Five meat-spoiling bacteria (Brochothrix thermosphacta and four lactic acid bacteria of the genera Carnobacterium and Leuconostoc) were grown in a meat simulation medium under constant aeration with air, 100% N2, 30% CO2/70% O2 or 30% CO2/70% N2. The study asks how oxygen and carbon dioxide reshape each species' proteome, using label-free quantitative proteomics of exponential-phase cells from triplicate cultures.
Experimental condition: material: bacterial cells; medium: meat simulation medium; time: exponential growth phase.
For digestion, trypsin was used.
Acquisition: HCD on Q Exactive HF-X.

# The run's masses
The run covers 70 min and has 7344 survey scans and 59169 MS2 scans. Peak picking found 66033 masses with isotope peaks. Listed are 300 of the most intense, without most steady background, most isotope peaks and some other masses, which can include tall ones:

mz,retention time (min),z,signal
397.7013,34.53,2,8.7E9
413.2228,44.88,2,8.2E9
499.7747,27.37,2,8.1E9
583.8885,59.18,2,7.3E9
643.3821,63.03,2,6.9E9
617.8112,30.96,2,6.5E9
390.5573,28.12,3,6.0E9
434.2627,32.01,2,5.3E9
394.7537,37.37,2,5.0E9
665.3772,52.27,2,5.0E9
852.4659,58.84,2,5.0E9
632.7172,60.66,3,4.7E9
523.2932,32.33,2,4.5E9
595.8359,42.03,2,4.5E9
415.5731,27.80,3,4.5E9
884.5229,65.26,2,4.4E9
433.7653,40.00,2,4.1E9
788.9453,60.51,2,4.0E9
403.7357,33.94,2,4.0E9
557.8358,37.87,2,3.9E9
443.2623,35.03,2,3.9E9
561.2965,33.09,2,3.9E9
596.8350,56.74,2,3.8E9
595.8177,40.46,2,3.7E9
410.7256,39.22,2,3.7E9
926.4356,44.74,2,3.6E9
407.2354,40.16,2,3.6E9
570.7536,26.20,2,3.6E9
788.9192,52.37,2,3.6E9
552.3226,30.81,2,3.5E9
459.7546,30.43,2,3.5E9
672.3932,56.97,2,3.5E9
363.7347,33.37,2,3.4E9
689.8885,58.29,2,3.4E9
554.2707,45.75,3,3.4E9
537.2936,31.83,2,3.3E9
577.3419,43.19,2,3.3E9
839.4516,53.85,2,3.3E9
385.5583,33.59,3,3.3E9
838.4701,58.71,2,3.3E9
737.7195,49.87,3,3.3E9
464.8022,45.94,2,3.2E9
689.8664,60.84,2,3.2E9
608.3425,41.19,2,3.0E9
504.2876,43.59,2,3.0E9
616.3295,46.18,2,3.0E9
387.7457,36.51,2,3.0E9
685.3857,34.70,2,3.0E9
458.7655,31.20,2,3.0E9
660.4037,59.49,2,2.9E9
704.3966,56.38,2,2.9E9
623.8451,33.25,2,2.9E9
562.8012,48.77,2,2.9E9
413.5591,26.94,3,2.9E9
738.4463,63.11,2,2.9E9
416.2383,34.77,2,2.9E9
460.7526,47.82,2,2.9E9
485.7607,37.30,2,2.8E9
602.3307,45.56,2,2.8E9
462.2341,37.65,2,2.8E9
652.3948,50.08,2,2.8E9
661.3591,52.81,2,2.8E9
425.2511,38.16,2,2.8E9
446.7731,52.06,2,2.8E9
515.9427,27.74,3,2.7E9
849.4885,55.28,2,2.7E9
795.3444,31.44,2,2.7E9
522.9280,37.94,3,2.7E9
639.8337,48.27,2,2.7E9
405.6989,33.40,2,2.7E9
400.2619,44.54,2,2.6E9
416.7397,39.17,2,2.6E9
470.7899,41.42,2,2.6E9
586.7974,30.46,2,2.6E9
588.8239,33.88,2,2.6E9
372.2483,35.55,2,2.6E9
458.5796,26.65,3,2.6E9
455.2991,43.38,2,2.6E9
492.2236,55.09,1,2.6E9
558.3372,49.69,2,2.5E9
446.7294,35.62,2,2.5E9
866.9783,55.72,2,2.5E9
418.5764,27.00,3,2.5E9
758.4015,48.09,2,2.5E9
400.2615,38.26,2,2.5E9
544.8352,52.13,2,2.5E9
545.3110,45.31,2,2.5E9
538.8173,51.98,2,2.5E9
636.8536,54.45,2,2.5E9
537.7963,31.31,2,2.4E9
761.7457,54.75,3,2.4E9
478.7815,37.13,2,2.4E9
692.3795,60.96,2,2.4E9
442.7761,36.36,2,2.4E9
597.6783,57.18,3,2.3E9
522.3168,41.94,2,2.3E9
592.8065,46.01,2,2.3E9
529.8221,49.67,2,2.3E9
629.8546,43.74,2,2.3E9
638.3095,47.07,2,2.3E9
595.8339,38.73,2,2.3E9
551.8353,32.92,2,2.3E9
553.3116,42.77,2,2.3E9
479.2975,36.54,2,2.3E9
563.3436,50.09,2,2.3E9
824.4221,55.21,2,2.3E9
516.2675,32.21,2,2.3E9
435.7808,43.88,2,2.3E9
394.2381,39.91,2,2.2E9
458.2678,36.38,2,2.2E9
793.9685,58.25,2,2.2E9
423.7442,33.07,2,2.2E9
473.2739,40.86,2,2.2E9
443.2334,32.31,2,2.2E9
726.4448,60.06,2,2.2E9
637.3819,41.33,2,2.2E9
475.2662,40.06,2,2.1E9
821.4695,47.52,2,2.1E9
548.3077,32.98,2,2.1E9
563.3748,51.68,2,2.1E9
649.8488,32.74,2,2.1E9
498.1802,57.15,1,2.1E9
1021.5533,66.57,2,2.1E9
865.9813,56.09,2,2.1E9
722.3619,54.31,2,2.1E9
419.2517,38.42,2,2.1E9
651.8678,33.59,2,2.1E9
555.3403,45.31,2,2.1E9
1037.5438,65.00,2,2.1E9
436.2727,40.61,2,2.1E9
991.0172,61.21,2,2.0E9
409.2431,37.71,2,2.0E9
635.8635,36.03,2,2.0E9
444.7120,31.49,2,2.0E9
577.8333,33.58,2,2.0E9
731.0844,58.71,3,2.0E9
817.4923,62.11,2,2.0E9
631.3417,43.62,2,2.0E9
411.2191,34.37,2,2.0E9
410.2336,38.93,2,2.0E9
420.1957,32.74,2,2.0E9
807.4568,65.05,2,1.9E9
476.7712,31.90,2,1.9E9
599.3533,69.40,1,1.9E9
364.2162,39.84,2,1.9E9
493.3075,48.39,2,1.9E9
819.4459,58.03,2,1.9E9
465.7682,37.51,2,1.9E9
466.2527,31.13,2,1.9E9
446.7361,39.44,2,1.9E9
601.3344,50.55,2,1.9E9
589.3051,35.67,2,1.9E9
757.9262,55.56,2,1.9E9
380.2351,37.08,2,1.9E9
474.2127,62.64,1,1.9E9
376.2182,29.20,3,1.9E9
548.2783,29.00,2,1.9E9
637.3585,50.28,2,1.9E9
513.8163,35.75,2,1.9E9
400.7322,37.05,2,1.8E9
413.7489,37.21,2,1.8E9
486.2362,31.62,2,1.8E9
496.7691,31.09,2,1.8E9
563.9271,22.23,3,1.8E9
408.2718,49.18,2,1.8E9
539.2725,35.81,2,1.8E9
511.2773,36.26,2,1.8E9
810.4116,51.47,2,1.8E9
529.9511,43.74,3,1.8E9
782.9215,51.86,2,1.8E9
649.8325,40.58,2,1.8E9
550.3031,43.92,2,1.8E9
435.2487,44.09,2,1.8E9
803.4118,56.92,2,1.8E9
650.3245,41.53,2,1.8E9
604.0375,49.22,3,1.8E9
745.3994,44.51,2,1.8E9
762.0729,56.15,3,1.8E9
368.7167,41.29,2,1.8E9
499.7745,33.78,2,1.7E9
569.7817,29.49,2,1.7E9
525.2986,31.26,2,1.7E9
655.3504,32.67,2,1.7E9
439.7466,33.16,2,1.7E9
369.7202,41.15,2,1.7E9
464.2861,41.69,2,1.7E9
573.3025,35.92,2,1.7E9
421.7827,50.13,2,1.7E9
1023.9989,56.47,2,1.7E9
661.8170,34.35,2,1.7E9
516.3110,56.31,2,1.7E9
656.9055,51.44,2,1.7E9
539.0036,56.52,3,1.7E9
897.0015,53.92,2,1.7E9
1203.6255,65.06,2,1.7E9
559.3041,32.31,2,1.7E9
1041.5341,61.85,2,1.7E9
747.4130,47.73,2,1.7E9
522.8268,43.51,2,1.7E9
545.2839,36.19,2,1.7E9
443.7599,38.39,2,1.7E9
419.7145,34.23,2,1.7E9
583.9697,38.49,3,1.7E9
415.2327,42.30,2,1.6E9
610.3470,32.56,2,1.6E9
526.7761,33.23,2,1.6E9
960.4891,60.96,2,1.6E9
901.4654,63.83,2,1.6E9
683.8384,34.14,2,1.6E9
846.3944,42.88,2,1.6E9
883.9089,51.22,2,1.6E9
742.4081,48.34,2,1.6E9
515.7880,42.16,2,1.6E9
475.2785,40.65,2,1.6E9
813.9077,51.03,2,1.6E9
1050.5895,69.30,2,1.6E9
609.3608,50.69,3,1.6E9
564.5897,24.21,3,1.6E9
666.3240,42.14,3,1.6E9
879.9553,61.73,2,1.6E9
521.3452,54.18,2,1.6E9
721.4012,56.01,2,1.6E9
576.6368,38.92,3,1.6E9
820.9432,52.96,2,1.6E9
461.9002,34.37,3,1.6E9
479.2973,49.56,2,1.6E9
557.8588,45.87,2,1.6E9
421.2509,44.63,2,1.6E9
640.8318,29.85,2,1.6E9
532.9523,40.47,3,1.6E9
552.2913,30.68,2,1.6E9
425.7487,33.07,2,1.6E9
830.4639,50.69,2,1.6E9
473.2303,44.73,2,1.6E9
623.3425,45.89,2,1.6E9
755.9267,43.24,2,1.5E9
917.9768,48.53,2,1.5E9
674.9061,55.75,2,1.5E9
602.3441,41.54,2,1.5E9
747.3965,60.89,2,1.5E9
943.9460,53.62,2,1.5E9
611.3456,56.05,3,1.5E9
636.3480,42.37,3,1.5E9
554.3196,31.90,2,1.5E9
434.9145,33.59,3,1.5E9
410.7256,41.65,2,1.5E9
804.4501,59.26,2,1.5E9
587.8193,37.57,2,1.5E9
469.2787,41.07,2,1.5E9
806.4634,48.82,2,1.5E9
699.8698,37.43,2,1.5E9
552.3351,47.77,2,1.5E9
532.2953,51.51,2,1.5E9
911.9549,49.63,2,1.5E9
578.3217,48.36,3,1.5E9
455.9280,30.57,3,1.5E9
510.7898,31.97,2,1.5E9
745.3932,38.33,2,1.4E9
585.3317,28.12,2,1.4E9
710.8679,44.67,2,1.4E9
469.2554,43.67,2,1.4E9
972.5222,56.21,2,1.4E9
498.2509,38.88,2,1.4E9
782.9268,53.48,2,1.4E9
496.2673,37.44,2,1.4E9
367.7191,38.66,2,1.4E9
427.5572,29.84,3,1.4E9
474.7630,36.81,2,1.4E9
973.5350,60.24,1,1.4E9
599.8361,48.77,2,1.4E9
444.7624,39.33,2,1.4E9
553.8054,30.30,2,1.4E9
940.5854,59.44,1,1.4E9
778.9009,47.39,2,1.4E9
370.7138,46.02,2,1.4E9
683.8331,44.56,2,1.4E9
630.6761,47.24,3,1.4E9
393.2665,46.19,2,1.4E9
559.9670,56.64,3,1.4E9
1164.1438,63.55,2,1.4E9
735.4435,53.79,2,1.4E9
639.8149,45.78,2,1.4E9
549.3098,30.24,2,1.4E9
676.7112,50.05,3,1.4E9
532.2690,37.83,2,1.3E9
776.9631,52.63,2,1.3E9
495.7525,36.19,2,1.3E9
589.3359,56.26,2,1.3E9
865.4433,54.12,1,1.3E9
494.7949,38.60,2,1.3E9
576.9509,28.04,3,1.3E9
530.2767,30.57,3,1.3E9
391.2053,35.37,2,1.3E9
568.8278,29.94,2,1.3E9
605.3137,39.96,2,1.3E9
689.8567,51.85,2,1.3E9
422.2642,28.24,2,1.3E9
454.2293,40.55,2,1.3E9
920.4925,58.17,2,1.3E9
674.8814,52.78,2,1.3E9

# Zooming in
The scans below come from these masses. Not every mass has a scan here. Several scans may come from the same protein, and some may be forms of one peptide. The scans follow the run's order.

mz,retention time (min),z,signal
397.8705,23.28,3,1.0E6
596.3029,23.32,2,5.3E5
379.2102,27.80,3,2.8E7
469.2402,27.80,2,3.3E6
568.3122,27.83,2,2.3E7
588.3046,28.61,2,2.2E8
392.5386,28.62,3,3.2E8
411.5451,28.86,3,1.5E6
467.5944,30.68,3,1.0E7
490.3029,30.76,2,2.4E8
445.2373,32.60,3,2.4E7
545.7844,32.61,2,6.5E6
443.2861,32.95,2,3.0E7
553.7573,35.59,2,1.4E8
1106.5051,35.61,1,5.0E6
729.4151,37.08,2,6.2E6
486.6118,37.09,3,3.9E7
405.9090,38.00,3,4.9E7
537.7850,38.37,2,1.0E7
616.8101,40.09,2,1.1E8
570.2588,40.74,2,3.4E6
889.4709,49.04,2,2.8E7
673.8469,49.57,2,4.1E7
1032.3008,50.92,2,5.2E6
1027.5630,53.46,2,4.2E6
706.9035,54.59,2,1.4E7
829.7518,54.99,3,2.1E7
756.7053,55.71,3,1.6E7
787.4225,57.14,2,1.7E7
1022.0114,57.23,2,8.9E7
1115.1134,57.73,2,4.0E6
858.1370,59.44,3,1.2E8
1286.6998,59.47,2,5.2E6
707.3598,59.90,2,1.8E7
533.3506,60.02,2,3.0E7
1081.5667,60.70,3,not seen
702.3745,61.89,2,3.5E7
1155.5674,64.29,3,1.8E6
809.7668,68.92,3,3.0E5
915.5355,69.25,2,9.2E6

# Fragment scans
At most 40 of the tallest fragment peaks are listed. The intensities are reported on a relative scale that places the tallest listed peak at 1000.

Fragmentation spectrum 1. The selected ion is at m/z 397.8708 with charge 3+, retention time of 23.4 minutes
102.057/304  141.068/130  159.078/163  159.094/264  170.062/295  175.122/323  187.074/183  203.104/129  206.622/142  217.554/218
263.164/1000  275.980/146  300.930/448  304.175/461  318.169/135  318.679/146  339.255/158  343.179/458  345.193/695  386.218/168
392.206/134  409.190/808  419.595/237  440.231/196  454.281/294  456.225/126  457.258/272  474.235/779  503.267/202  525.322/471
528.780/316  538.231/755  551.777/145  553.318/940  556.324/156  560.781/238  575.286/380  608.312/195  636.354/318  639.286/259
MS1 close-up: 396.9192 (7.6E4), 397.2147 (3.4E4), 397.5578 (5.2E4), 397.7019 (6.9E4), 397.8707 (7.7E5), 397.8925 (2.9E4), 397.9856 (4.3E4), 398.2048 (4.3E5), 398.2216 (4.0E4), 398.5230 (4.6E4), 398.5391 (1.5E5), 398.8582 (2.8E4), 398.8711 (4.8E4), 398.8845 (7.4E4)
Matched peaks: y1 +R 175.122; y3 +SM(ox) 409.190; y4 +E 538.231; y5 +T 639.286; y8^2 +RPI 503.267; y9^2 +D 560.781; b2 +AD 187.074; b3 +R 343.179; b4 +P 440.231; b5 +I 553.318; b7^2 +TE 392.206; y3-CH4SO 345.193; y4-CH4SO 474.235; y5-CH4SO 575.286; y9-CH4SO^2 528.780; y9-H2O^2 551.777; b6-H2O 636.354; b6-H2O^2 318.679; a2 159.078; a5 525.322; immonium E 102.057
Hits: {"ADRPITESM(ox)R": "almost certain"}

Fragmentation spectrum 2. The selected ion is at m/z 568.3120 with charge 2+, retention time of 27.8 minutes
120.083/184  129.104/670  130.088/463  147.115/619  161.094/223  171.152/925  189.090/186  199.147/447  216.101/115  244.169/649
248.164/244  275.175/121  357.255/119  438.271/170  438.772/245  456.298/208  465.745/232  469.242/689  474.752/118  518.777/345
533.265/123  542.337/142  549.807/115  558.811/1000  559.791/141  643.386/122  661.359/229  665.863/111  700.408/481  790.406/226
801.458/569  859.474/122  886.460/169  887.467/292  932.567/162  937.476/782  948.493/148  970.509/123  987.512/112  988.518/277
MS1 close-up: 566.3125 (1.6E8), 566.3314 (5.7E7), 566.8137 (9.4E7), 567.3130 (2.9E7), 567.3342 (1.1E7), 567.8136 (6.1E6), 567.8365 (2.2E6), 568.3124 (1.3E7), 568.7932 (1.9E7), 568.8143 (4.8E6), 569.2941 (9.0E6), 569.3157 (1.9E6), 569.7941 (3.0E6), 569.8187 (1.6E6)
Matched peaks: y1 +K 147.115; y3 +AG 275.175; y5 +EE 533.265; y6 +K 661.359; y7 +E 790.406; y8 +F 937.476; y8^2 469.242; y9^2 +V 518.777; b2 +VV 199.147; y1-H2O 129.104; y1-NH3 130.088; a2 171.152; immonium F 120.083
Hits: {"VVFEKEEAGK": "almost certain"}
Likely also present: TSM(ox)TGTGQLPK [z=2] - b2 189.090; y2 244.169; y3 357.255; y5 542.337; y6 643.386; y7 700.408; y8 801.458; y9 948.493

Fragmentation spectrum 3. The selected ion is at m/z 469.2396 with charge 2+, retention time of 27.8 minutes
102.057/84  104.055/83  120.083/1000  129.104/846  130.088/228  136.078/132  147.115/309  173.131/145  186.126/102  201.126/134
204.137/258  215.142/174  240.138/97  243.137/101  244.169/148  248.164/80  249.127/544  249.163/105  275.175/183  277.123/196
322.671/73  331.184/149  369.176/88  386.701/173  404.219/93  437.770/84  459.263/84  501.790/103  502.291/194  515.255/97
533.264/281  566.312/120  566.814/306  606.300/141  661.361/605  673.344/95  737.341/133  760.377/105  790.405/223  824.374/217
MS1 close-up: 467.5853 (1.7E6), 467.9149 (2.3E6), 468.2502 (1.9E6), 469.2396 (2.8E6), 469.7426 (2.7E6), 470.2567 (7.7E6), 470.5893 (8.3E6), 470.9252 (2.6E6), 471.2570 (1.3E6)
Relative to scan 2, this peptide measures about 198.14 Da lighter. The two peak together, so the shorter may have broken off the longer in the ion source. Recurring here: that scan's y1, y3, y5, y6 and y7.
Matched peaks: y1 +K 147.115; y2 +G 204.137; y3 +A 275.175; y4 +E 404.219; y5 +E 533.264; y6 +K 661.361; y6^2 331.184; y7 +E 790.405; b2 +FE 277.123; y1-H2O 129.104; y1-NH3 130.088; y2-H2O 186.126; y5-H2O 515.255; y6-NH3^2 322.671; y7-H2O^2 386.701; a2 249.127; immonium E 102.057; immonium F 120.083
Hits: {"FEKEEAGK": "almost certain"}

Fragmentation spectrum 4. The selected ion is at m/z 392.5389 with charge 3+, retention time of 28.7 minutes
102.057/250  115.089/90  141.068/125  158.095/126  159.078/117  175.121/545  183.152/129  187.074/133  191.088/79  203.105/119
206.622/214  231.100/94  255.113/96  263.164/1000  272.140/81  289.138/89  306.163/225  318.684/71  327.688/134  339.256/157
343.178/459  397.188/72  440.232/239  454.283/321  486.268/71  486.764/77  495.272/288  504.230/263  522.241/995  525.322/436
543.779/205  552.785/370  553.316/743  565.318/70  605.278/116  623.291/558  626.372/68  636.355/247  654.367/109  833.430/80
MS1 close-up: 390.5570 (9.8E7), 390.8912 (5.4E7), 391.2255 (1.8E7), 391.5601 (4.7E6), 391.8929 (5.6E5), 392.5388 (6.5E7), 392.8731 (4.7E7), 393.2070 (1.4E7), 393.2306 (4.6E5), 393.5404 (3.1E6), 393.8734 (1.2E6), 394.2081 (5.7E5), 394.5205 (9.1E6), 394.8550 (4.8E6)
Relative to scan 1, this peptide measures about 16.00 Da lighter. The peaks in common include scan 1's b2, b3, b4, b5 and y1. Moved by the same mass, divided by the ion's charge: that scan's y4 to 522.241, y5 to 623.291, y8^2 to 495.272, y9^2 to 552.785.
Matched peaks: y1 +R 175.121; y2 +M 306.163; y4 +ES 522.241; y5 +T 623.291; y7 +PI 833.430; y8^2 +R 495.272; y9^2 +D 552.785; b2 +AD 187.074; b3 +R 343.178; b4 +P 440.232; b5 +I 553.316; b6 +T 654.367; b6^2 327.688; y1-NH3 158.095; y2-NH3 289.138; y4-H2O 504.230; y5-H2O 605.278; y8-H2O^2 486.268; y9-H2O^2 543.779; b6-H2O 636.355; b6-H2O^2 318.684; a2 159.078; a5 525.322; a6 626.372; int TE-CO 203.105; int TE 231.100; int DR 272.140; immonium E 102.057
Hits: {"ADRPITESMR": "almost certain"}

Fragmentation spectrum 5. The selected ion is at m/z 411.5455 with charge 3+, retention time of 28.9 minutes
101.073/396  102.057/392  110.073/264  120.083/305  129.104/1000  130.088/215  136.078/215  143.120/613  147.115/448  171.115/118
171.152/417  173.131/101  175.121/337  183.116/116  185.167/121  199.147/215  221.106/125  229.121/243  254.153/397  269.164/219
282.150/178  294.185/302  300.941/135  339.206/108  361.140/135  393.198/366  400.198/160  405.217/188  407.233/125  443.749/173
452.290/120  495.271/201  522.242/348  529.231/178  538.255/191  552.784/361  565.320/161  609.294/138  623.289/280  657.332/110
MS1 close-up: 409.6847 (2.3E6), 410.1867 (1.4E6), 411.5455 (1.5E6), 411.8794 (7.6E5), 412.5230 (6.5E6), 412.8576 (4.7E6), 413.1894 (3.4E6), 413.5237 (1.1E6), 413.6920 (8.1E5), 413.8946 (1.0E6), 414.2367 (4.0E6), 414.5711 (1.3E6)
Against scan 4, this peptide measures about 57.02 Da heavier. Shared peaks include scan 4's y1, y4, y5, y8^2 and y9^2. Moved by the same mass: that scan's b3 to 400.198.
Matched peaks: y1 +R 175.121; y3 +SM 393.198; y4 +E 522.242; y5 +T 623.289; y8^2 +RPI 495.271; y9^2 +D 552.784; b3 +(cam)-ADR 400.198; a1 101.073; immonium E 102.057
Hits: {"(cam)-ADRPITESMR": "more likely than not"}

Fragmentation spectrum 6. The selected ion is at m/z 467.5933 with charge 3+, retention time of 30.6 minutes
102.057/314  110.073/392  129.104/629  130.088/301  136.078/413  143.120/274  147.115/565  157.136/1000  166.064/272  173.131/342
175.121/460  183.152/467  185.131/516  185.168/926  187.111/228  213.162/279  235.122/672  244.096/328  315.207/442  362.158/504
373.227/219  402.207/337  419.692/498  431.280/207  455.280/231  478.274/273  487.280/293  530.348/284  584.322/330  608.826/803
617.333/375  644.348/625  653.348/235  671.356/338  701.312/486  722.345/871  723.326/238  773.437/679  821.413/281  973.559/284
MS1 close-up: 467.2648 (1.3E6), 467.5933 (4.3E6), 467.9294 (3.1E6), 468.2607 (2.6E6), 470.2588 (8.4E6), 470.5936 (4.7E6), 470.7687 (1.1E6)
Matched peaks: y1 +R 175.121; y3 +QK 431.280; y4 +V 530.348; y6 +NE 773.437; y8 +SL 973.559; y8^2 487.280; y11^2 +GGE 608.826; y12^2 +A 644.348; b2 +LA 185.131; y8-H2O^2 478.274; a2 157.136; int GGE 244.096; immonium E 102.057
Hits: {"LAGGESLNEVQKR": "almost certain"}

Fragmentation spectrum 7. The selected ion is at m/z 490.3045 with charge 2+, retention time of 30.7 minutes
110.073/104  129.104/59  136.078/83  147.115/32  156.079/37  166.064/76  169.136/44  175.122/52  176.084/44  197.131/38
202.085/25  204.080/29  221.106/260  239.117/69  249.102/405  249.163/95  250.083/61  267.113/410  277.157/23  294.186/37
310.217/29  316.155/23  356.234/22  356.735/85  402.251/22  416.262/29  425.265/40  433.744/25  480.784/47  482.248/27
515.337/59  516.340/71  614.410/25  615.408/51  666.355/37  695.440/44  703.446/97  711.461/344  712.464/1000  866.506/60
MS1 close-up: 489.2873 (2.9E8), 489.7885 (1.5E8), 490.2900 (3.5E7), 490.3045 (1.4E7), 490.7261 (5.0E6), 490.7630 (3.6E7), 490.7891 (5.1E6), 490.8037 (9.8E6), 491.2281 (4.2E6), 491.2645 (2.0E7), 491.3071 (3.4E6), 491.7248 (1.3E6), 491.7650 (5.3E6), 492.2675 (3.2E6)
Matched peaks: y1 +K 147.115; y6 703.446; y7 +Y 866.506; y7^2 433.744; b2 +IY 277.157; y1-H2O 129.104; a2 249.163; immonium Y 136.078
Hits: {"IYSEVLKK": "highly likely"}

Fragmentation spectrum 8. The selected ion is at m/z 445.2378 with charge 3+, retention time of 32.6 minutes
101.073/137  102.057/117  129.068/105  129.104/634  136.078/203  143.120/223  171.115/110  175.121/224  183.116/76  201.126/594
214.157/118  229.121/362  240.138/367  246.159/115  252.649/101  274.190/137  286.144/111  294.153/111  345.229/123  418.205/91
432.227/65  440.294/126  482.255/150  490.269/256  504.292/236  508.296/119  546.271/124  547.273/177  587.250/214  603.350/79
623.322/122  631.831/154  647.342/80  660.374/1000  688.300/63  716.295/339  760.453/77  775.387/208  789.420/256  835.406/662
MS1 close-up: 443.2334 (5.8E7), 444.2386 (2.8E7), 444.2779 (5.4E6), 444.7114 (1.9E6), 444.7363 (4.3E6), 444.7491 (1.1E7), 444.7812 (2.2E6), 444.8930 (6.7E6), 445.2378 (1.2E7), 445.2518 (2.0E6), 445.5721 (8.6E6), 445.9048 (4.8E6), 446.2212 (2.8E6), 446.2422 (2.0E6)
Matched peaks: y1 +R 175.121; y2 +A 246.159; y3 +V 345.229; y4 +Y 508.296; y5 +D 623.322; y7 +PD 835.406; y7^2 418.205; y8^2 +K 482.255; y11^2 +GIE 631.831; b2 +AG 129.068; a2 101.073; a3 214.157; immonium E 102.057; immonium Y 136.078
Hits: {"AGIEKPDDYVAR": "almost certain"}

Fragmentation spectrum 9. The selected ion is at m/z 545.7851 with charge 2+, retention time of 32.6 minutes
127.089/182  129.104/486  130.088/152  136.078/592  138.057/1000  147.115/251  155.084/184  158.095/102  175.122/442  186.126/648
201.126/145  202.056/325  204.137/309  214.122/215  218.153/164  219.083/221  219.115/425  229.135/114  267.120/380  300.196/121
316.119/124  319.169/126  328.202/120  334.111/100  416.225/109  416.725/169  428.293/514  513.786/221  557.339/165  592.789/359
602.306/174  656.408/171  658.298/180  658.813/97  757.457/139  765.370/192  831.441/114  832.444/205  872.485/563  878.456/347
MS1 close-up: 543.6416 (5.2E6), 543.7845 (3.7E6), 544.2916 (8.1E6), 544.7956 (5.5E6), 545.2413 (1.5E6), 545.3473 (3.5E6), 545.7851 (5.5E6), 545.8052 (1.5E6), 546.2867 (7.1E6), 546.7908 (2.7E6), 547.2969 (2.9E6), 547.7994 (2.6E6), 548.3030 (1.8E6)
Matched peaks: y1 +K 147.115; y2 +A 218.153; y4 +PL 428.293; y5 +E 557.339; y6 +V 656.408; y7 +T 757.457; y8 +D 872.485; b2 +AM(ox) 219.083; b3 +D 334.111; y1-H2O 129.104; y1-NH3 130.088; y2-NH3 201.126; b2-CH4SO 155.084; precursor-CH4SO^2 513.786
Hits: {"AM(ox)DTVEPLAK": "almost certain"}

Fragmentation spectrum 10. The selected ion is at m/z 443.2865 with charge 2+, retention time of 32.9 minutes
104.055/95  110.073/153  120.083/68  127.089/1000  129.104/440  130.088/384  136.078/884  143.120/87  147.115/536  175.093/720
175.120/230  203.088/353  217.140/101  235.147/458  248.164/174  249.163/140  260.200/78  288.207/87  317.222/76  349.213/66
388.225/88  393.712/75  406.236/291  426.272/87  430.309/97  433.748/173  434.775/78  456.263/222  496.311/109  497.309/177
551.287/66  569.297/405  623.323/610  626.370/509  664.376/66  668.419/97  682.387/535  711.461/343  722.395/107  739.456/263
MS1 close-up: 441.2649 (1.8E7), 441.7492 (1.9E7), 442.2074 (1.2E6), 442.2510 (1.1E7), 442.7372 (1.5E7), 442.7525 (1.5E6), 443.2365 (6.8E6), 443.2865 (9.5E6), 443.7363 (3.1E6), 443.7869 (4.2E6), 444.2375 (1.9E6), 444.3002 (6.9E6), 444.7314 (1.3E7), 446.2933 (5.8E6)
Matched peaks: y1 +K 147.115; y2 +L 260.200; y3 +G 317.222; y4 +L 430.309; b4 456.263; b6 +LG 626.370; b7 +L 739.456; y1-H2O 129.104; y1-NH3 130.088; a7 711.461; precursor-NH3^2 434.775
Hits: {"RAVELGLK": "almost certain"}
Likely also present: AMLYGTTK [z=2] - b2 203.088; y2 248.164; y3 349.213; y4 406.236; y5 569.297; y6 682.387

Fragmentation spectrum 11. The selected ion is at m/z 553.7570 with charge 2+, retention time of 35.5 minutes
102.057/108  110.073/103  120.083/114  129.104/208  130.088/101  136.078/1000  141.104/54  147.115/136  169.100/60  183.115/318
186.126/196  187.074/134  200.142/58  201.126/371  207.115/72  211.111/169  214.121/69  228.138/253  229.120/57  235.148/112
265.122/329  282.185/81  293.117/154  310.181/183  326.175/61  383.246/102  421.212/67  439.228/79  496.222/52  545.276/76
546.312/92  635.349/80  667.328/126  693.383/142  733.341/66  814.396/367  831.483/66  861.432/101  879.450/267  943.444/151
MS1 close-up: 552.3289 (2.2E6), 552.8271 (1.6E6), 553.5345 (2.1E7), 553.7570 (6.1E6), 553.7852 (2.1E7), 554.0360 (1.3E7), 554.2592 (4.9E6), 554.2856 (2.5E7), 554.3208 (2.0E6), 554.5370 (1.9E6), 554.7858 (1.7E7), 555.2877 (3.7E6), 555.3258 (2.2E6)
Matched peaks: y3 +TYR 439.228; y5 +NN 667.328; y6 +F 814.396; y7 +E 943.444; b2 +YE 293.117; a2 265.122; immonium E 102.057; immonium F 120.083; immonium Y 136.078
Hits: {"YEFNNTYR": "highly likely"}

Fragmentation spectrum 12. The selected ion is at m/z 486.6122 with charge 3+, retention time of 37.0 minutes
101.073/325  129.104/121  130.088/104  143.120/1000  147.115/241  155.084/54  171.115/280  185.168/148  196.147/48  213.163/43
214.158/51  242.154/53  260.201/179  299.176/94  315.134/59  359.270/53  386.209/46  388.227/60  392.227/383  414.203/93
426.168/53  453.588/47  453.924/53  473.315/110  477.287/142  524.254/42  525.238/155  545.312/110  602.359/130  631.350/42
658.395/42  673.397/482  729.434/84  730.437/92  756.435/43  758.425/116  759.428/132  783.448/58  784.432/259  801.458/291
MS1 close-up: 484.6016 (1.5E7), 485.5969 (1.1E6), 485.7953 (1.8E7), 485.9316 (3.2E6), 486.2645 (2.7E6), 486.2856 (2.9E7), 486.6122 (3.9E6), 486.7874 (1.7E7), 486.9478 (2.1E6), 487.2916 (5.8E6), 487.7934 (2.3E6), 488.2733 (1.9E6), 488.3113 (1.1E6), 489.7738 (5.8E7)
Matched peaks: y1 +K 147.115; y8 756.435; y12^2 631.350; y1-NH3 130.088
Hits: {"VPDYVKPSLAPGSK": "about even"}

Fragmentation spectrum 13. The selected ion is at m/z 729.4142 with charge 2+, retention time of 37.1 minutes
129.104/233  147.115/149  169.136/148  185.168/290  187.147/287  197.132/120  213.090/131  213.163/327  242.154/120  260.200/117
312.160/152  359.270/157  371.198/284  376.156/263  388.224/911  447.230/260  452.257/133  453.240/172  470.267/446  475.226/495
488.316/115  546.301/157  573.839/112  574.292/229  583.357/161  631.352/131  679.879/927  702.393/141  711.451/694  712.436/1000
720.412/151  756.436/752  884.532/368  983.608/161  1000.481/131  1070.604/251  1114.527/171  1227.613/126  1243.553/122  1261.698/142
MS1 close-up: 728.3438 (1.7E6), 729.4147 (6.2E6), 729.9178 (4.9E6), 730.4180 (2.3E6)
Matched peaks: y1 +K 147.115; y4 +PGS 388.224; y8 756.436; y9 +K 884.532; y10 +V 983.608; y11^2 +Y 573.839; y12 +D 1261.698; y12^2 631.352; y13^2 +P 679.879; b2 +VP 197.132; b3 +D 312.160; b4 +Y 475.226; b5 +V 574.292; b6 +K 702.393; b10 1070.604; y1-H2O 129.104; y4-NH3 371.198; a2 169.136; a4 447.230; a5 546.301; precursor-H2O^2 720.412; int PD 213.090; int PDY 376.156
Hits: {"VPDYVKPSLAPGSK": "almost certain"}

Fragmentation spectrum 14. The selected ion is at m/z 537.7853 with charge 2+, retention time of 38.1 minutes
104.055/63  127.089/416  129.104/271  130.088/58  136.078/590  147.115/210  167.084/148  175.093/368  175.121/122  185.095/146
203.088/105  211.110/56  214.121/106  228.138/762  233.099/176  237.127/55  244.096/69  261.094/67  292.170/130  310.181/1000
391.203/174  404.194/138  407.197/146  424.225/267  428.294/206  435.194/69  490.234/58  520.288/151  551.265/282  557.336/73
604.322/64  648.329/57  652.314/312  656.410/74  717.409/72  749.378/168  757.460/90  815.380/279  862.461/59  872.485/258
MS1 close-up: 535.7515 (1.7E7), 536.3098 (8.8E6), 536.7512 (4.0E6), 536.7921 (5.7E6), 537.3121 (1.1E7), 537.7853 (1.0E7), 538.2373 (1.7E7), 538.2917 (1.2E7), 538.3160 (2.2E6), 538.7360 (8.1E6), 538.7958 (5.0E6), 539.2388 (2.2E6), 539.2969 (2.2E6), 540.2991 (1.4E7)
Compared with scan 9, the neutral mass is about 16.00 Da lighter. Shared peaks include that scan's y1, y4, y5, y6, y7 and y8. Shifted by that mass: that scan's b2 to 203.088.
Matched peaks: y1 +K 147.115; y4 +PLA 428.294; y5 +E 557.336; y6 +V 656.410; y7 +T 757.460; y8 +D 872.485; b2 +AM 203.088; y1-H2O 129.104; y1-NH3 130.088; a2 175.093; immonium M 104.055
Hits: {"AMDTVEPLAK": "almost certain"}
Likely also present: GGVITIDGDTK [z=2] - b3 214.121; y6 648.329; y7 749.378; y8 862.461

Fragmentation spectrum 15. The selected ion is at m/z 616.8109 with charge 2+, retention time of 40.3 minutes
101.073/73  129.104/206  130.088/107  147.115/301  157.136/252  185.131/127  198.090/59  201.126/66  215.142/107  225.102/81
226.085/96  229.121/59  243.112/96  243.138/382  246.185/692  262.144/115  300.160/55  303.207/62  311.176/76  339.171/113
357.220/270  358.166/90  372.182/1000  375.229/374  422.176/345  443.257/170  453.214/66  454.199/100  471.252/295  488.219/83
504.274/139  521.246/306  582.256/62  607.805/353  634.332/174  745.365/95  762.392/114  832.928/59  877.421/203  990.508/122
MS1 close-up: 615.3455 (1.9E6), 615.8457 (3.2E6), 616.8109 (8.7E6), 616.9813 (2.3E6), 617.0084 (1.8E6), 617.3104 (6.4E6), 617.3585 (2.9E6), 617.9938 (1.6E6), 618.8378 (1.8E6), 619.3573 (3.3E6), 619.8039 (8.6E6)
Matched peaks: y1 +K 147.115; y2 +D 262.144; y3 +C(cam) 422.176; y4 +V 521.246; y5 +I 634.332; y6 +Q 762.392; y7 +D 877.421; y8 +L 990.508; b2 +QN 243.112; y1-H2O 129.104; y1-NH3 130.088; y6-NH3 745.365; b2-H2O 225.102; b2-NH3 226.085; b3-NH3 339.171; b4-H2O 453.214; b4-NH3 454.199; b5-NH3 582.256; a1 101.073; precursor-H2O^2 607.805
Hits: {"QNLDQIVC(cam)DK": "almost certain"}

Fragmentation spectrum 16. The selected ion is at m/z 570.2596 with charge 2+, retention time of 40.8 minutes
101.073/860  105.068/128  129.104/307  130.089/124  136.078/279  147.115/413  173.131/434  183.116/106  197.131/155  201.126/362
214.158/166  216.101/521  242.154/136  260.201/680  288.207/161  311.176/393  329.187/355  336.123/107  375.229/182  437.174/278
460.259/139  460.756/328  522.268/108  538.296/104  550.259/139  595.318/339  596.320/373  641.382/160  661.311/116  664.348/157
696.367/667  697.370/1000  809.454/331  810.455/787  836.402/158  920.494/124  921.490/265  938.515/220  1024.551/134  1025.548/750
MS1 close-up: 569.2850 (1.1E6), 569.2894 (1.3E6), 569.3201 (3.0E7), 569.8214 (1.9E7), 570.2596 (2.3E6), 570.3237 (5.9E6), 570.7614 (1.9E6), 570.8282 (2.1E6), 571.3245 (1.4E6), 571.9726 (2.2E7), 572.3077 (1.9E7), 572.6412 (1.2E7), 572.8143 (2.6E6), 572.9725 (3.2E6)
Matched peaks: none
Hits: unknown

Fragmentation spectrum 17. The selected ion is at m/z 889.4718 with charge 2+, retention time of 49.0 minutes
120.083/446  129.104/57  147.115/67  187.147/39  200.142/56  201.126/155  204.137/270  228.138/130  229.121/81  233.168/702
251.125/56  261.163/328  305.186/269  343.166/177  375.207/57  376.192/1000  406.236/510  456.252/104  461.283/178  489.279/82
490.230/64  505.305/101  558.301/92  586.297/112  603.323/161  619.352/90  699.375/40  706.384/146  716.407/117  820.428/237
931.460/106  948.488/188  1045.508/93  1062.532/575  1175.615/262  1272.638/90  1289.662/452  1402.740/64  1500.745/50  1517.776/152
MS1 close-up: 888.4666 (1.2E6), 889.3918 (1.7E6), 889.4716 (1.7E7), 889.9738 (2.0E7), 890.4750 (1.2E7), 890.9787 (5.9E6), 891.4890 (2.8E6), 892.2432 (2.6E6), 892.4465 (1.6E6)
Matched peaks: y1 +K 147.115; y2 +G 204.137; y3 +T 305.186; y4 +T 406.236; y5 +V 505.305; y6 +N 619.352; y7 +S 706.384; y8 +N 820.428; y9 +Q 948.488; y10 +N 1062.532; y11 +L 1175.615; y12 +N 1289.662; y13 +I 1402.740; y14 +D 1517.776; b2 +FI 261.163; b3 +D 376.192; b4 +I 489.279; b5 +N 603.323; b6 +L 716.407; y1-H2O 129.104; y9-NH3 931.460; y10-NH3 1045.508; y12-NH3 1272.638; y14-NH3 1500.745; b5-NH3 586.297; b6-NH3 699.375; a2 233.168; a4 461.283; int IN-CO 200.142; int VT 201.126; int IN 228.138; int ID 229.121; int DIN 343.166; int IDIN 456.252; immonium F 120.083
Hits: {"FIDINLNQNSNVTTGK": "almost certain"}

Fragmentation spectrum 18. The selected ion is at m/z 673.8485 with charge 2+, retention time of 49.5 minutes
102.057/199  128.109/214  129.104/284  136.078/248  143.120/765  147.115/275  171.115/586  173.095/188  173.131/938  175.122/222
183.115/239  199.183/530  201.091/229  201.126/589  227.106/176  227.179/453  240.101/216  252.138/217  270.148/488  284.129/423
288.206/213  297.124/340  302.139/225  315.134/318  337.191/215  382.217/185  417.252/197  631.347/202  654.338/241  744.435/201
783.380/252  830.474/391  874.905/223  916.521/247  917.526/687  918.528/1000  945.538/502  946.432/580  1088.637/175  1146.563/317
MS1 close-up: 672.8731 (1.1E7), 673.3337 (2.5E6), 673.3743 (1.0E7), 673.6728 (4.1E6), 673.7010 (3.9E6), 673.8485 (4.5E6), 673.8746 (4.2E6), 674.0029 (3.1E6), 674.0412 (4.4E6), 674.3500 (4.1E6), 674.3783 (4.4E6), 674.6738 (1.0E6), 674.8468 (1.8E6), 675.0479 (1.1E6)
Matched peaks: y1 +K 147.115; y6 654.338; y7 +E 783.380; y10 +SIY 1146.563; b2 +VT 201.126; y1-H2O 129.104; b2-H2O 183.115; b3-H2O 270.148; a2 173.131; immonium E 102.057; immonium Y 136.078
Hits: {"VTSIYEAAMAYK": "highly likely"}

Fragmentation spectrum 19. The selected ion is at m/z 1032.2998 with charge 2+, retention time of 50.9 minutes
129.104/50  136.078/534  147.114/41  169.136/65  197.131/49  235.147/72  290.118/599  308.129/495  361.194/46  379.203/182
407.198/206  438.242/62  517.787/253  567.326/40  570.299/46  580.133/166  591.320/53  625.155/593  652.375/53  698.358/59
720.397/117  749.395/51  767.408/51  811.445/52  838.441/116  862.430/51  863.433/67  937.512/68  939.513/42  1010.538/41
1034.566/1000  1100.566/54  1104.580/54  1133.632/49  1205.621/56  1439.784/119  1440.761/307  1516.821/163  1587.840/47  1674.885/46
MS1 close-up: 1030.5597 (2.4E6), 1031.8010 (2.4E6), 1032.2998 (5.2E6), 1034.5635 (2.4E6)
Matched peaks: none
Hits: no peptide assigned

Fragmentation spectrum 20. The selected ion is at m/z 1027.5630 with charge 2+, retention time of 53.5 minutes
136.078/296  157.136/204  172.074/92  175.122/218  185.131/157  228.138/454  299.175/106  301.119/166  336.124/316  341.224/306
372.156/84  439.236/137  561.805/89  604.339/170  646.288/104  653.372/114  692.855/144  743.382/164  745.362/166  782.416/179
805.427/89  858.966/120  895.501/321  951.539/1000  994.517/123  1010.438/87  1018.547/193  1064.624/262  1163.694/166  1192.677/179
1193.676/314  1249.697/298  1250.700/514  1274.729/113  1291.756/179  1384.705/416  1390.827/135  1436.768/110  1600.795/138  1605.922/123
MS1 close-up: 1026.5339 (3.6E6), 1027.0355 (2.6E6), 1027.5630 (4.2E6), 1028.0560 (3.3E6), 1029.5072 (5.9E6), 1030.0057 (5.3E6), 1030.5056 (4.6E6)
Matched peaks: y5 604.339; y8 +PHI 951.539; y9 +I 1064.624; y10 +V 1163.694; y11 +Q 1291.756; y12 +V 1390.827; y15 +GGT 1605.922; b3 +GDY 336.124; y11-NH3 1274.729; b7-H2O 646.288; b8-H2O 745.362; int LGG 228.138; int QVI 341.224; immonium Y 136.078
Hits: {"GDYLGGTVQVIPHITNEIK": "highly likely"}

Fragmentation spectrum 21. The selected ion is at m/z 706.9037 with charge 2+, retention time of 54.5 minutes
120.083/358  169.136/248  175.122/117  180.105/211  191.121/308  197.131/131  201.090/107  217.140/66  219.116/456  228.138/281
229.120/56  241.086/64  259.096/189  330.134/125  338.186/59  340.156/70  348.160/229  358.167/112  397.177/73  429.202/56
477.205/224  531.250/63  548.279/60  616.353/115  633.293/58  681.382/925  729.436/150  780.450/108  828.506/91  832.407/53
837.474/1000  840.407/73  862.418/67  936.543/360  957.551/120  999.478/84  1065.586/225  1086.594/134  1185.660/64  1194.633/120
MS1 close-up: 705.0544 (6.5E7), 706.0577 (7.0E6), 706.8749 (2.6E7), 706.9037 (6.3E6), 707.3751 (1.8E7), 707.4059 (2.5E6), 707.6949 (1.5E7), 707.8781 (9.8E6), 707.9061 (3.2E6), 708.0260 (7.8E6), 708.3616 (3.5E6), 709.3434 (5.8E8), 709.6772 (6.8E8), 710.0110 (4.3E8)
Matched peaks: y1 +R 175.122; y5 616.353; y6 +I 729.436; y7 +V 828.506; y8 +E 957.551; y9 +E 1086.594; y10 +V 1185.660; b2 +LN 228.138
Hits: {"LNVEEVIALQER": "highly likely"}
Likely also present: FAEEVGVPFVYR [z=2] - b2 219.116; y2 338.186; b3 348.160; b4 477.205; b6 633.293; y5 681.382; y6 780.450; y7 837.474; y8 936.543; y9 1065.586; y10 1194.633

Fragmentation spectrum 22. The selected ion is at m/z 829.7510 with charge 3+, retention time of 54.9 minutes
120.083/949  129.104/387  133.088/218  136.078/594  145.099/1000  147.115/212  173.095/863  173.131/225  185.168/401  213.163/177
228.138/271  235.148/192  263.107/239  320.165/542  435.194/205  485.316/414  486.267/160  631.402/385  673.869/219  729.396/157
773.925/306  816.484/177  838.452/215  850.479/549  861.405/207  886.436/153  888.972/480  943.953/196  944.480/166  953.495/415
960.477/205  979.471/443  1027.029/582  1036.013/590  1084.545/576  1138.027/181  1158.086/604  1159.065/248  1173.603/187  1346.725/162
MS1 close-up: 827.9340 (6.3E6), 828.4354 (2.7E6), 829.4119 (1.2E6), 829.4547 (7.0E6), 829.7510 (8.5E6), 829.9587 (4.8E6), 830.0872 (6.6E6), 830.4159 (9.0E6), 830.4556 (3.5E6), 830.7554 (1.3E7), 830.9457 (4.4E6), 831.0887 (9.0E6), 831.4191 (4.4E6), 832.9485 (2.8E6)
Matched peaks: y5 631.402; y7 +GQ 816.484; y12 1346.725; y12^2 673.869; y14^2 +SL 773.925; y15^2 +E 838.452; y16^2 +T 888.972; y17^2 +E 953.495; y18^2 +F 1027.029; y19^2 +D 1084.545; y20^2 +F 1158.086; b2 +TA 173.095; b3 +F 320.165; b4 +D 435.194; a2 145.099; int FD 263.107; immonium F 120.083
Hits: {"TAFDFETESLGTDKEGQPVFLR": "highly likely"}

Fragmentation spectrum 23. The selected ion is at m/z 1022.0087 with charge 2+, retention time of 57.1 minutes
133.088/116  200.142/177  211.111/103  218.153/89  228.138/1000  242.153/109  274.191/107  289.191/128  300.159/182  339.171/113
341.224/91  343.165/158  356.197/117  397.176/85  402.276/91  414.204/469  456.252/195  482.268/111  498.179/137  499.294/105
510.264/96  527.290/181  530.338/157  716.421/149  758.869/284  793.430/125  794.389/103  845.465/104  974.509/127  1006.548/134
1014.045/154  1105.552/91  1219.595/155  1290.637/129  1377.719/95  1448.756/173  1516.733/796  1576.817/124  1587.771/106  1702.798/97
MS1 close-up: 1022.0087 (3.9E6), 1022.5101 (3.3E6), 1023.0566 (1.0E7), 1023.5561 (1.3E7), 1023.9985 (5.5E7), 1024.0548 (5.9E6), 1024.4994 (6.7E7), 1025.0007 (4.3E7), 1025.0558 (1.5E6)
Matched peaks: y2 +AK 218.153; y3 +A 289.191; y4 +L 402.276; y6 +GA 530.338; y7 +W 716.421; y8 +E 845.465; y9 +E 974.509; y10 +M 1105.552; y11 +N 1219.595; y12 +A 1290.637; y14 +PE 1516.733; y14^2 758.869; y15 +A 1587.771; y15^2 794.389; y16 +D 1702.798; b2 +LN 228.138; b3 +I 341.224; b4 +D 456.252; b5 +A 527.290; b2-NH3 211.111; b5-NH3 510.264; a2 200.142; a5 499.294; int GAL 242.153; int IDA 300.159; int NID 343.165; int NIDA 414.204
Hits: {"LNIDAPEANMEEWGALAAK": "almost certain"}

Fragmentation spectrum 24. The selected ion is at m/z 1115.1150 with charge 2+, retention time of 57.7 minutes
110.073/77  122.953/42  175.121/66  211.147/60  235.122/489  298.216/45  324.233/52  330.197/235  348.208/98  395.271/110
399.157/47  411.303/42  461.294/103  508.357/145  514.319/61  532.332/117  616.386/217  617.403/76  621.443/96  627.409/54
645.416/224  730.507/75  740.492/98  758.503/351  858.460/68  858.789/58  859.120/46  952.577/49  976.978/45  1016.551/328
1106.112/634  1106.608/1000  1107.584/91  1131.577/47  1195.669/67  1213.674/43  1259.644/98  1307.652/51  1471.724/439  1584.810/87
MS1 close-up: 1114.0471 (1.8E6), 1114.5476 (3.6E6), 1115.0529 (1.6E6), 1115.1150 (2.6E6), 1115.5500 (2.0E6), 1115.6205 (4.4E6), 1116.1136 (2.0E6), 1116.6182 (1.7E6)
Matched peaks: y1 +R 175.121; y6 616.386; y10 1016.551; y11 +N(deam) 1131.577; y12 +Q 1259.644; y14 +PD 1471.724; y15 +L 1584.810; b2 +HP 235.122; b3 +I 348.208; b4 +I 461.294; b5 +A 532.332; b6 +L 645.416; b7 +L 758.503; b11 1213.674; b3-H2O 330.197; b5-H2O 514.319; b6-H2O 627.409; b7-H2O 740.492; b9-H2O 952.577; b11-H2O 1195.669; a7 730.507; precursor-H2O^2 1106.112; precursor-NH3^2 1106.608; int PI 211.147; int IIA 298.216; int PII 324.233; int PIIA 395.271; int IIAL 411.303; int PIIAL 508.357; int PIIALL 621.443; immonium H 110.073
Hits: {"HPIIALLPDQN(deam)GVEDLGGTLR": "almost certain"}

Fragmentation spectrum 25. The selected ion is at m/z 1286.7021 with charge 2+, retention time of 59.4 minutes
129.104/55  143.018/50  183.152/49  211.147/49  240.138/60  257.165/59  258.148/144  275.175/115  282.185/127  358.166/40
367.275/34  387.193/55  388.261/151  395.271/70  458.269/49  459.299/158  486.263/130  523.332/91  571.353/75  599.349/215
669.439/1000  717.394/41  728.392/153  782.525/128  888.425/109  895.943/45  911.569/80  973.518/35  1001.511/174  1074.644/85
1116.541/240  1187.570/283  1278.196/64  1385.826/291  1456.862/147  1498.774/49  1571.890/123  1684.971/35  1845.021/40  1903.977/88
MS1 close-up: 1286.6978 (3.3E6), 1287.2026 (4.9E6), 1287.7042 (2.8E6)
Matched peaks: y2 +QK 275.175; y3 +L 388.261; y4 +A 459.299; y6 +PL 669.439; y7 +I 782.525; y8 +E 911.569; y9 +Y 1074.644; y12 +PTL 1385.826; y13 +A 1456.862; y14 +D 1571.890; y15 +I 1684.971; y16 +C(cam) 1845.021; b2 +KE 258.148; b3 +E 387.193; b4 +V 486.263; b5 +I 599.349; b6 +E 728.392; b7 +C(cam) 888.425; b8 +I 1001.511; b9 +D 1116.541; b10 +A 1187.570; b13 +PTL 1498.774; b15^2 +YE 895.943; b16 +I 1903.977; y1-H2O 129.104; y2-H2O 257.165; b2-H2O 240.138; a4 458.269; a5 571.353; a8 973.518; precursor-NH3^2 1278.196; int IP-CO 183.152; int IP 211.147; int PLA 282.185; int EEV 358.166; int IPLA 395.271; int PLALQ 523.332; int PTLYEI 717.394
Hits: {"KEEVIEC(cam)IDAPTLYEIPLALQK": "almost certain"}

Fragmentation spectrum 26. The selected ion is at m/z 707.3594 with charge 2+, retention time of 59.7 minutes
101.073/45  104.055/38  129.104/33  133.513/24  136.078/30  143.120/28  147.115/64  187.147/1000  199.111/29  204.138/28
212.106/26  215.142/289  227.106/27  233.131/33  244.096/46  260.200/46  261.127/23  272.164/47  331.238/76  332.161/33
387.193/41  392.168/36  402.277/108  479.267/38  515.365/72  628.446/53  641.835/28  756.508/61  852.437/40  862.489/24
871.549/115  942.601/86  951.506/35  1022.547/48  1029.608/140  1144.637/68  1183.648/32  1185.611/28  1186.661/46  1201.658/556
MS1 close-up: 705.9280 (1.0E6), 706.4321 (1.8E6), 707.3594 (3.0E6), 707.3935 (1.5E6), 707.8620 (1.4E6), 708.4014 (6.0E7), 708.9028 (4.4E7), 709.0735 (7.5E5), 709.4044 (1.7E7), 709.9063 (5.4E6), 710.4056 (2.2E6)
Matched peaks: y1 +K 147.115; y2 +G 204.138; y4 +FQ 479.267; y7 +EMI 852.437; y8 +V 951.506; y9 +A 1022.547; y10 +Y 1185.611; y11^2 +P 641.835; b3 +MPY 392.168; y1-H2O 129.104; immonium Q 101.073; immonium M 104.055; immonium Y 136.078
Hits: {"MPYAVEMIFQGK": "highly likely"}

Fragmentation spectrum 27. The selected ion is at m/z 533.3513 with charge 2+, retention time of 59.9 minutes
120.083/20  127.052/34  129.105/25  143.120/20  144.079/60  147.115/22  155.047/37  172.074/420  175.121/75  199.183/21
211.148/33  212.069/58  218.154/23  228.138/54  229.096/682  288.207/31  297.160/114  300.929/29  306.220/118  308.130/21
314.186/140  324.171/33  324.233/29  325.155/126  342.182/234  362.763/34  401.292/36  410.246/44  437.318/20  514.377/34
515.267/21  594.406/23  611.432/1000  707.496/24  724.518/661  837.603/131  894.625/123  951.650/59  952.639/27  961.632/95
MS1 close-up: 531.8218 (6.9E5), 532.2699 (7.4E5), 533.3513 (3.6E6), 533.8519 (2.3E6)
Matched peaks: y1 +R 175.121; y2 +L 288.207; y3 +I 401.292; y4 +L 514.377; y5 +P 611.432; y5^2 306.220; y6 +L 724.518; y6^2 362.763; y7 +I 837.603; y8 +G 894.625; y9 +G 951.650; b2 +NG 172.074; b3 +G 229.096; b4 +I 342.182; y5-NH3 594.406; y6-NH3 707.496; b2-NH3 155.047; b3-NH3 212.069; b4-H2O 324.171; b4-NH3 325.155; a2 144.079; a4 314.186; int LP 211.148; int GGI 228.138; int ILP 324.233; int ILPL 437.318
Hits: {"NGGILPLILR": "almost certain"}

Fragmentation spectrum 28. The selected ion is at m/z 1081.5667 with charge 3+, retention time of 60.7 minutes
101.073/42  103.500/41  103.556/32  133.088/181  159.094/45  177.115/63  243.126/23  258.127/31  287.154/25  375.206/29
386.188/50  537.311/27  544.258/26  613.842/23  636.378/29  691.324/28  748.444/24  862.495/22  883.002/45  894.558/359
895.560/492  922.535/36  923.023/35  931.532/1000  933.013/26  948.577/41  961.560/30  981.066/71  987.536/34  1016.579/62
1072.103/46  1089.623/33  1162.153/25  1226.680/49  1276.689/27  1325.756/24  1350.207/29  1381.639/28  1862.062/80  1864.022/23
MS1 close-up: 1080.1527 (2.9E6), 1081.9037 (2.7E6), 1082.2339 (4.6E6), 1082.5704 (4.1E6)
Matched peaks: y6 748.444; y7 +N 862.495; y8 +V 961.560; y9 +Q 1089.623; y10 +H 1226.680; y10^2 613.842; y11 +V 1325.756; y16^2 883.002; y17 +P 1862.062; y17^2 931.532; y18^2 +V 981.066; y19^2 +A 1016.579; y21^2 +YQ 1162.153; y23^2 +DN 1276.689; y24^2 +F 1350.207; b2 +WA 258.127; b3 +Q 386.188; b5 +SA 544.258; b6 +F 691.324; b12 1381.639; y17-H2O^2 922.535; y17-NH3^2 923.023; y20-NH3^2 1072.103; int PPATGI 537.311; immonium Q 101.073; immonium W 159.094
Hits: {"WAQSAFDNYQAVPPATGIVHQVNLEFLAR": "almost certain"}

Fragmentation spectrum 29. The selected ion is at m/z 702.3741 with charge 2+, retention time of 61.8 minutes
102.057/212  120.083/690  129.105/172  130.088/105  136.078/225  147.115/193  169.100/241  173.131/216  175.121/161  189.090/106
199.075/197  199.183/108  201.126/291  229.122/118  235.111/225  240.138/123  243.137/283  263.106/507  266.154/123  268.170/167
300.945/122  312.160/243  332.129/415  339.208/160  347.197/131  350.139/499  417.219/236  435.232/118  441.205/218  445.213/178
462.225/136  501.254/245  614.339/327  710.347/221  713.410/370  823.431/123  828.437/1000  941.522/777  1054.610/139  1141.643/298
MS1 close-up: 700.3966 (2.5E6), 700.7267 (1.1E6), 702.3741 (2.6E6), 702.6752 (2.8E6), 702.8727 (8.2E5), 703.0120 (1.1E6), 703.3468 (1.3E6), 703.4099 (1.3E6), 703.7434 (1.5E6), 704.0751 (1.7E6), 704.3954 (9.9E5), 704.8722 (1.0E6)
Matched peaks: y1 +R 175.121; y3 +YY 501.254; y4 +I 614.339; y5 +V 713.410; y6 +D 828.437; y7 +I 941.522; y8 +L 1054.610; y9 +S 1141.643; b2 +FD 263.106; b3 +S 350.139; b3-H2O 332.129; b4-H2O 445.213; a2 235.111; int SL-CO 173.131; int SL 201.126; int ID 229.122; immonium F 120.083; immonium Y 136.078
Hits: {"FDSLIDVIYYR": "almost certain"}

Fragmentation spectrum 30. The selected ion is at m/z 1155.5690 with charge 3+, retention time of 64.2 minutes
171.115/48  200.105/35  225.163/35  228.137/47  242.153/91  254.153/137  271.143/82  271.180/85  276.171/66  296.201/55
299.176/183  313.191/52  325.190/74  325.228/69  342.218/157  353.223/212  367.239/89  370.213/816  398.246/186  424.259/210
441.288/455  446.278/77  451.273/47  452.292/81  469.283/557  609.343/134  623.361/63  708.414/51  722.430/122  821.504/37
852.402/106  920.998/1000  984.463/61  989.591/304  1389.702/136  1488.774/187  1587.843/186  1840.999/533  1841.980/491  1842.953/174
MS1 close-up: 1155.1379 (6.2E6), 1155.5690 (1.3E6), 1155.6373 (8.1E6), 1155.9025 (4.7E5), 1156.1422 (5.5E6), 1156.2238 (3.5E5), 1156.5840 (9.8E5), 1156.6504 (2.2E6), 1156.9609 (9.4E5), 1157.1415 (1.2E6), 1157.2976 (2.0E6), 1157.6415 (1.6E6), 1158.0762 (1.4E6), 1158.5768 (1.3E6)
Matched peaks: none
Hits: no peptide assigned

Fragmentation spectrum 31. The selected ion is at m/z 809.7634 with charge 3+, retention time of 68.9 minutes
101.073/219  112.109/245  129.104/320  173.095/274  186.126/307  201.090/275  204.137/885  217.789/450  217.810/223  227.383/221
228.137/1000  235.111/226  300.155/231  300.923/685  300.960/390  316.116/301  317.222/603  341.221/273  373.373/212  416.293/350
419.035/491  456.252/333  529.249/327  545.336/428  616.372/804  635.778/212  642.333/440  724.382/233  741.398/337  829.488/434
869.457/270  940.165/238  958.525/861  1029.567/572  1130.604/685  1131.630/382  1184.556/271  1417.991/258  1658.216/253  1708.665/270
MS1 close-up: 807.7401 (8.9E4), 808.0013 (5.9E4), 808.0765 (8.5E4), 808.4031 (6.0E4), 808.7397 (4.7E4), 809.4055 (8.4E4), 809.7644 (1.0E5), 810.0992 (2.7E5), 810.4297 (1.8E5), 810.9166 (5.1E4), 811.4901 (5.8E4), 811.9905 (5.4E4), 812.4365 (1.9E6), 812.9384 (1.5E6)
Matched peaks: y2 +GK 204.137; y3 +L 317.222; y4 +V 416.293; y5 +E 545.336; y6 +A 616.372; y8 +NV 829.488; y9 +E 958.525; y10 +A 1029.567; y11 +T 1130.604; b2 +IN 228.137; b3 +I 341.221; b4 +D 456.252; b5 +W 642.333; b6 +V 741.398; b7 +Q 869.457; b10 +AED 1184.556; y1-H2O 129.104; y2-H2O 186.126; b6-NH3 724.382; int TA 173.095; int AE 201.090; int AED 316.116; int NIDW 529.249; immonium Q 101.073
Hits: {"INIDWVQAEDITAENVAEVLGK": "almost certain"}

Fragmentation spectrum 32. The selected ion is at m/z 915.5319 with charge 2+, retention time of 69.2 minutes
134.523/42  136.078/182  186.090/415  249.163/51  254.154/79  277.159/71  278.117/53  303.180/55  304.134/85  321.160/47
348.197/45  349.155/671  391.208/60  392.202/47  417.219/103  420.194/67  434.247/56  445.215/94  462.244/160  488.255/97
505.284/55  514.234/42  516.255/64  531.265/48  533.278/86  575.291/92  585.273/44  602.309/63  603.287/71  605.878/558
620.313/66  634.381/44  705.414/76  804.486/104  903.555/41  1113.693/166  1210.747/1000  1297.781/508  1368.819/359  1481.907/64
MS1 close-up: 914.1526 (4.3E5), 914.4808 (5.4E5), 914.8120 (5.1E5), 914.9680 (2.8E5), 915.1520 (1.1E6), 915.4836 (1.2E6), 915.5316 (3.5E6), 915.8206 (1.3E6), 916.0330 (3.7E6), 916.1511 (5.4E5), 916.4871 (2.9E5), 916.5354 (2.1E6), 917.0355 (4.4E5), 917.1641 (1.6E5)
Matched peaks: y3 +AGR 303.180; y6 +FAL 634.381; y7 +A 705.414; y8 +V 804.486; y9 +V 903.555; y11 +PL 1113.693; y12 +P 1210.747; y12^2 605.878; y13 +S 1297.781; y14 +A 1368.819; y15 +L 1481.907; b2 +AN 186.090; b3 +Y 349.155; b4 +L 462.244; b5 +A 533.278; b6 +S 620.313; b4-NH3 445.215; b5-NH3 516.255; b6-NH3 603.287; a3 321.160; a4 434.247; a5 505.284; int YL-CO 249.163; int YL 277.159; int NY 278.117; int YLA 348.197; immonium Y 136.078
Hits: {"ANYLASPPLVVAFALAGR": "almost certain"}

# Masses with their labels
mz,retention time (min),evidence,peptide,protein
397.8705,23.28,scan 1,ADRPITESM(ox)R,pyrG
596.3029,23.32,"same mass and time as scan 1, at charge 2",ADRPITESM(ox)R,pyrG
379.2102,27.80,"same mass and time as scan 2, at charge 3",VVFEKEEAGK,acnA
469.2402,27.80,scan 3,FEKEEAGK,acnA
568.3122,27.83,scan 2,VVFEKEEAGK,acnA
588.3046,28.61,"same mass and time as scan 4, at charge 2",ADRPITESMR,pyrG
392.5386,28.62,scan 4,ADRPITESMR,pyrG
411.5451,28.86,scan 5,(cam)-ADRPITESMR (uncertain),"pyrG, if the peptide is right"
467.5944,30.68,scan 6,LAGGESLNEVQKR,Histidine phosphatase family protein (A0A1D2LHN6)
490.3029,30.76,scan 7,IYSEVLKK,pyrG
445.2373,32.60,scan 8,AGIEKPDDYVAR,Histidine phosphatase family protein (A0A1D2LHN6)
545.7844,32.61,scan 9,AM(ox)DTVEPLAK,Histidine phosphatase family protein (A0A1D2LHN6)
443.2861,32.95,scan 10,RAVELGLK,acnA
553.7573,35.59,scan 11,YEFNNTYR,pyrG
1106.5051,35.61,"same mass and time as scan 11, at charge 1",YEFNNTYR,pyrG
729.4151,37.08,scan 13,VPDYVKPSLAPGSK,acnA
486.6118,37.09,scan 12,VPDYVKPSLAPGSK (uncertain),"acnA, if the peptide is right"
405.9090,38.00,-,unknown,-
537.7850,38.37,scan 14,AMDTVEPLAK,Histidine phosphatase family protein (A0A1D2LHN6)
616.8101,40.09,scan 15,QNLDQIVC(cam)DK,pyrG
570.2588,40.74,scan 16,unknown,-
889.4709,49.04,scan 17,FIDINLNQNSNVTTGK,pyrG
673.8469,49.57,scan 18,VTSIYEAAMAYK,acnA
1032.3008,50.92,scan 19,unknown,-
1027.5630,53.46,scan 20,GDYLGGTVQVIPHITNEIK,pyrG
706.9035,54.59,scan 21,LNVEEVIALQER,Histidine phosphatase family protein (A0A1D2LHN6)
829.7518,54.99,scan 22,TAFDFETESLGTDKEGQPVFLR,acnA
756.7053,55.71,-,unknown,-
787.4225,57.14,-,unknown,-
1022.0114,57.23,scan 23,LNIDAPEANMEEWGALAAK,pyrG
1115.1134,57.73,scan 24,HPIIALLPDQN(deam)GVEDLGGTLR,pyrG
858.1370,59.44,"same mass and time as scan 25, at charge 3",KEEVIEC(cam)IDAPTLYEIPLALQK,pyrG
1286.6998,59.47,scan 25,KEEVIEC(cam)IDAPTLYEIPLALQK,pyrG
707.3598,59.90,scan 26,MPYAVEMIFQGK,Histidine phosphatase family protein (A0A1D2LHN6)
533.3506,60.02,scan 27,NGGILPLILR,acnA
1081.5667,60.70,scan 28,WAQSAFDNYQAVPPATGIVHQVNLEFLAR,acnA
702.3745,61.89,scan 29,FDSLIDVIYYR,acnA
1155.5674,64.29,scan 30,unknown,-
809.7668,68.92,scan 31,INIDWVQAEDITAENVAEVLGK,pyrG
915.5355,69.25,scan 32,ANYLASPPLVVAFALAGR,acnA

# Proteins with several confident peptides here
- Scans 1, 4, 7, 11, 15, 17, 20, 23, 24, 25 and 31: 10 peptides of CTP synthase (pyrG, A0A1D2JY35). These scans cover residues 78-101, 105-123, 213-222, 233-283, 324-345, 412-432 and 464-471 of its 533 residues. Scan 5 may belong here too.
- Scans 2, 3, 10, 13, 18, 22, 27, 28, 29 and 32: 10 peptides of Aconitate hydratase (acnA, A0A1D2K4S7). These scans cover residues 160-198, 458-479, 551-590, 753-764 and 872-892 of its 899 residues. Scan 12 may belong here too.
- Scans 6, 8, 9, 14, 21 and 26: 5 peptides of Histidine phosphatase family protein (CNY62_11350, A0A1D2LHN6). These scans cover residues 56-65, 69-80, 85-96, 105-117 and 166-177 of its 188 residues.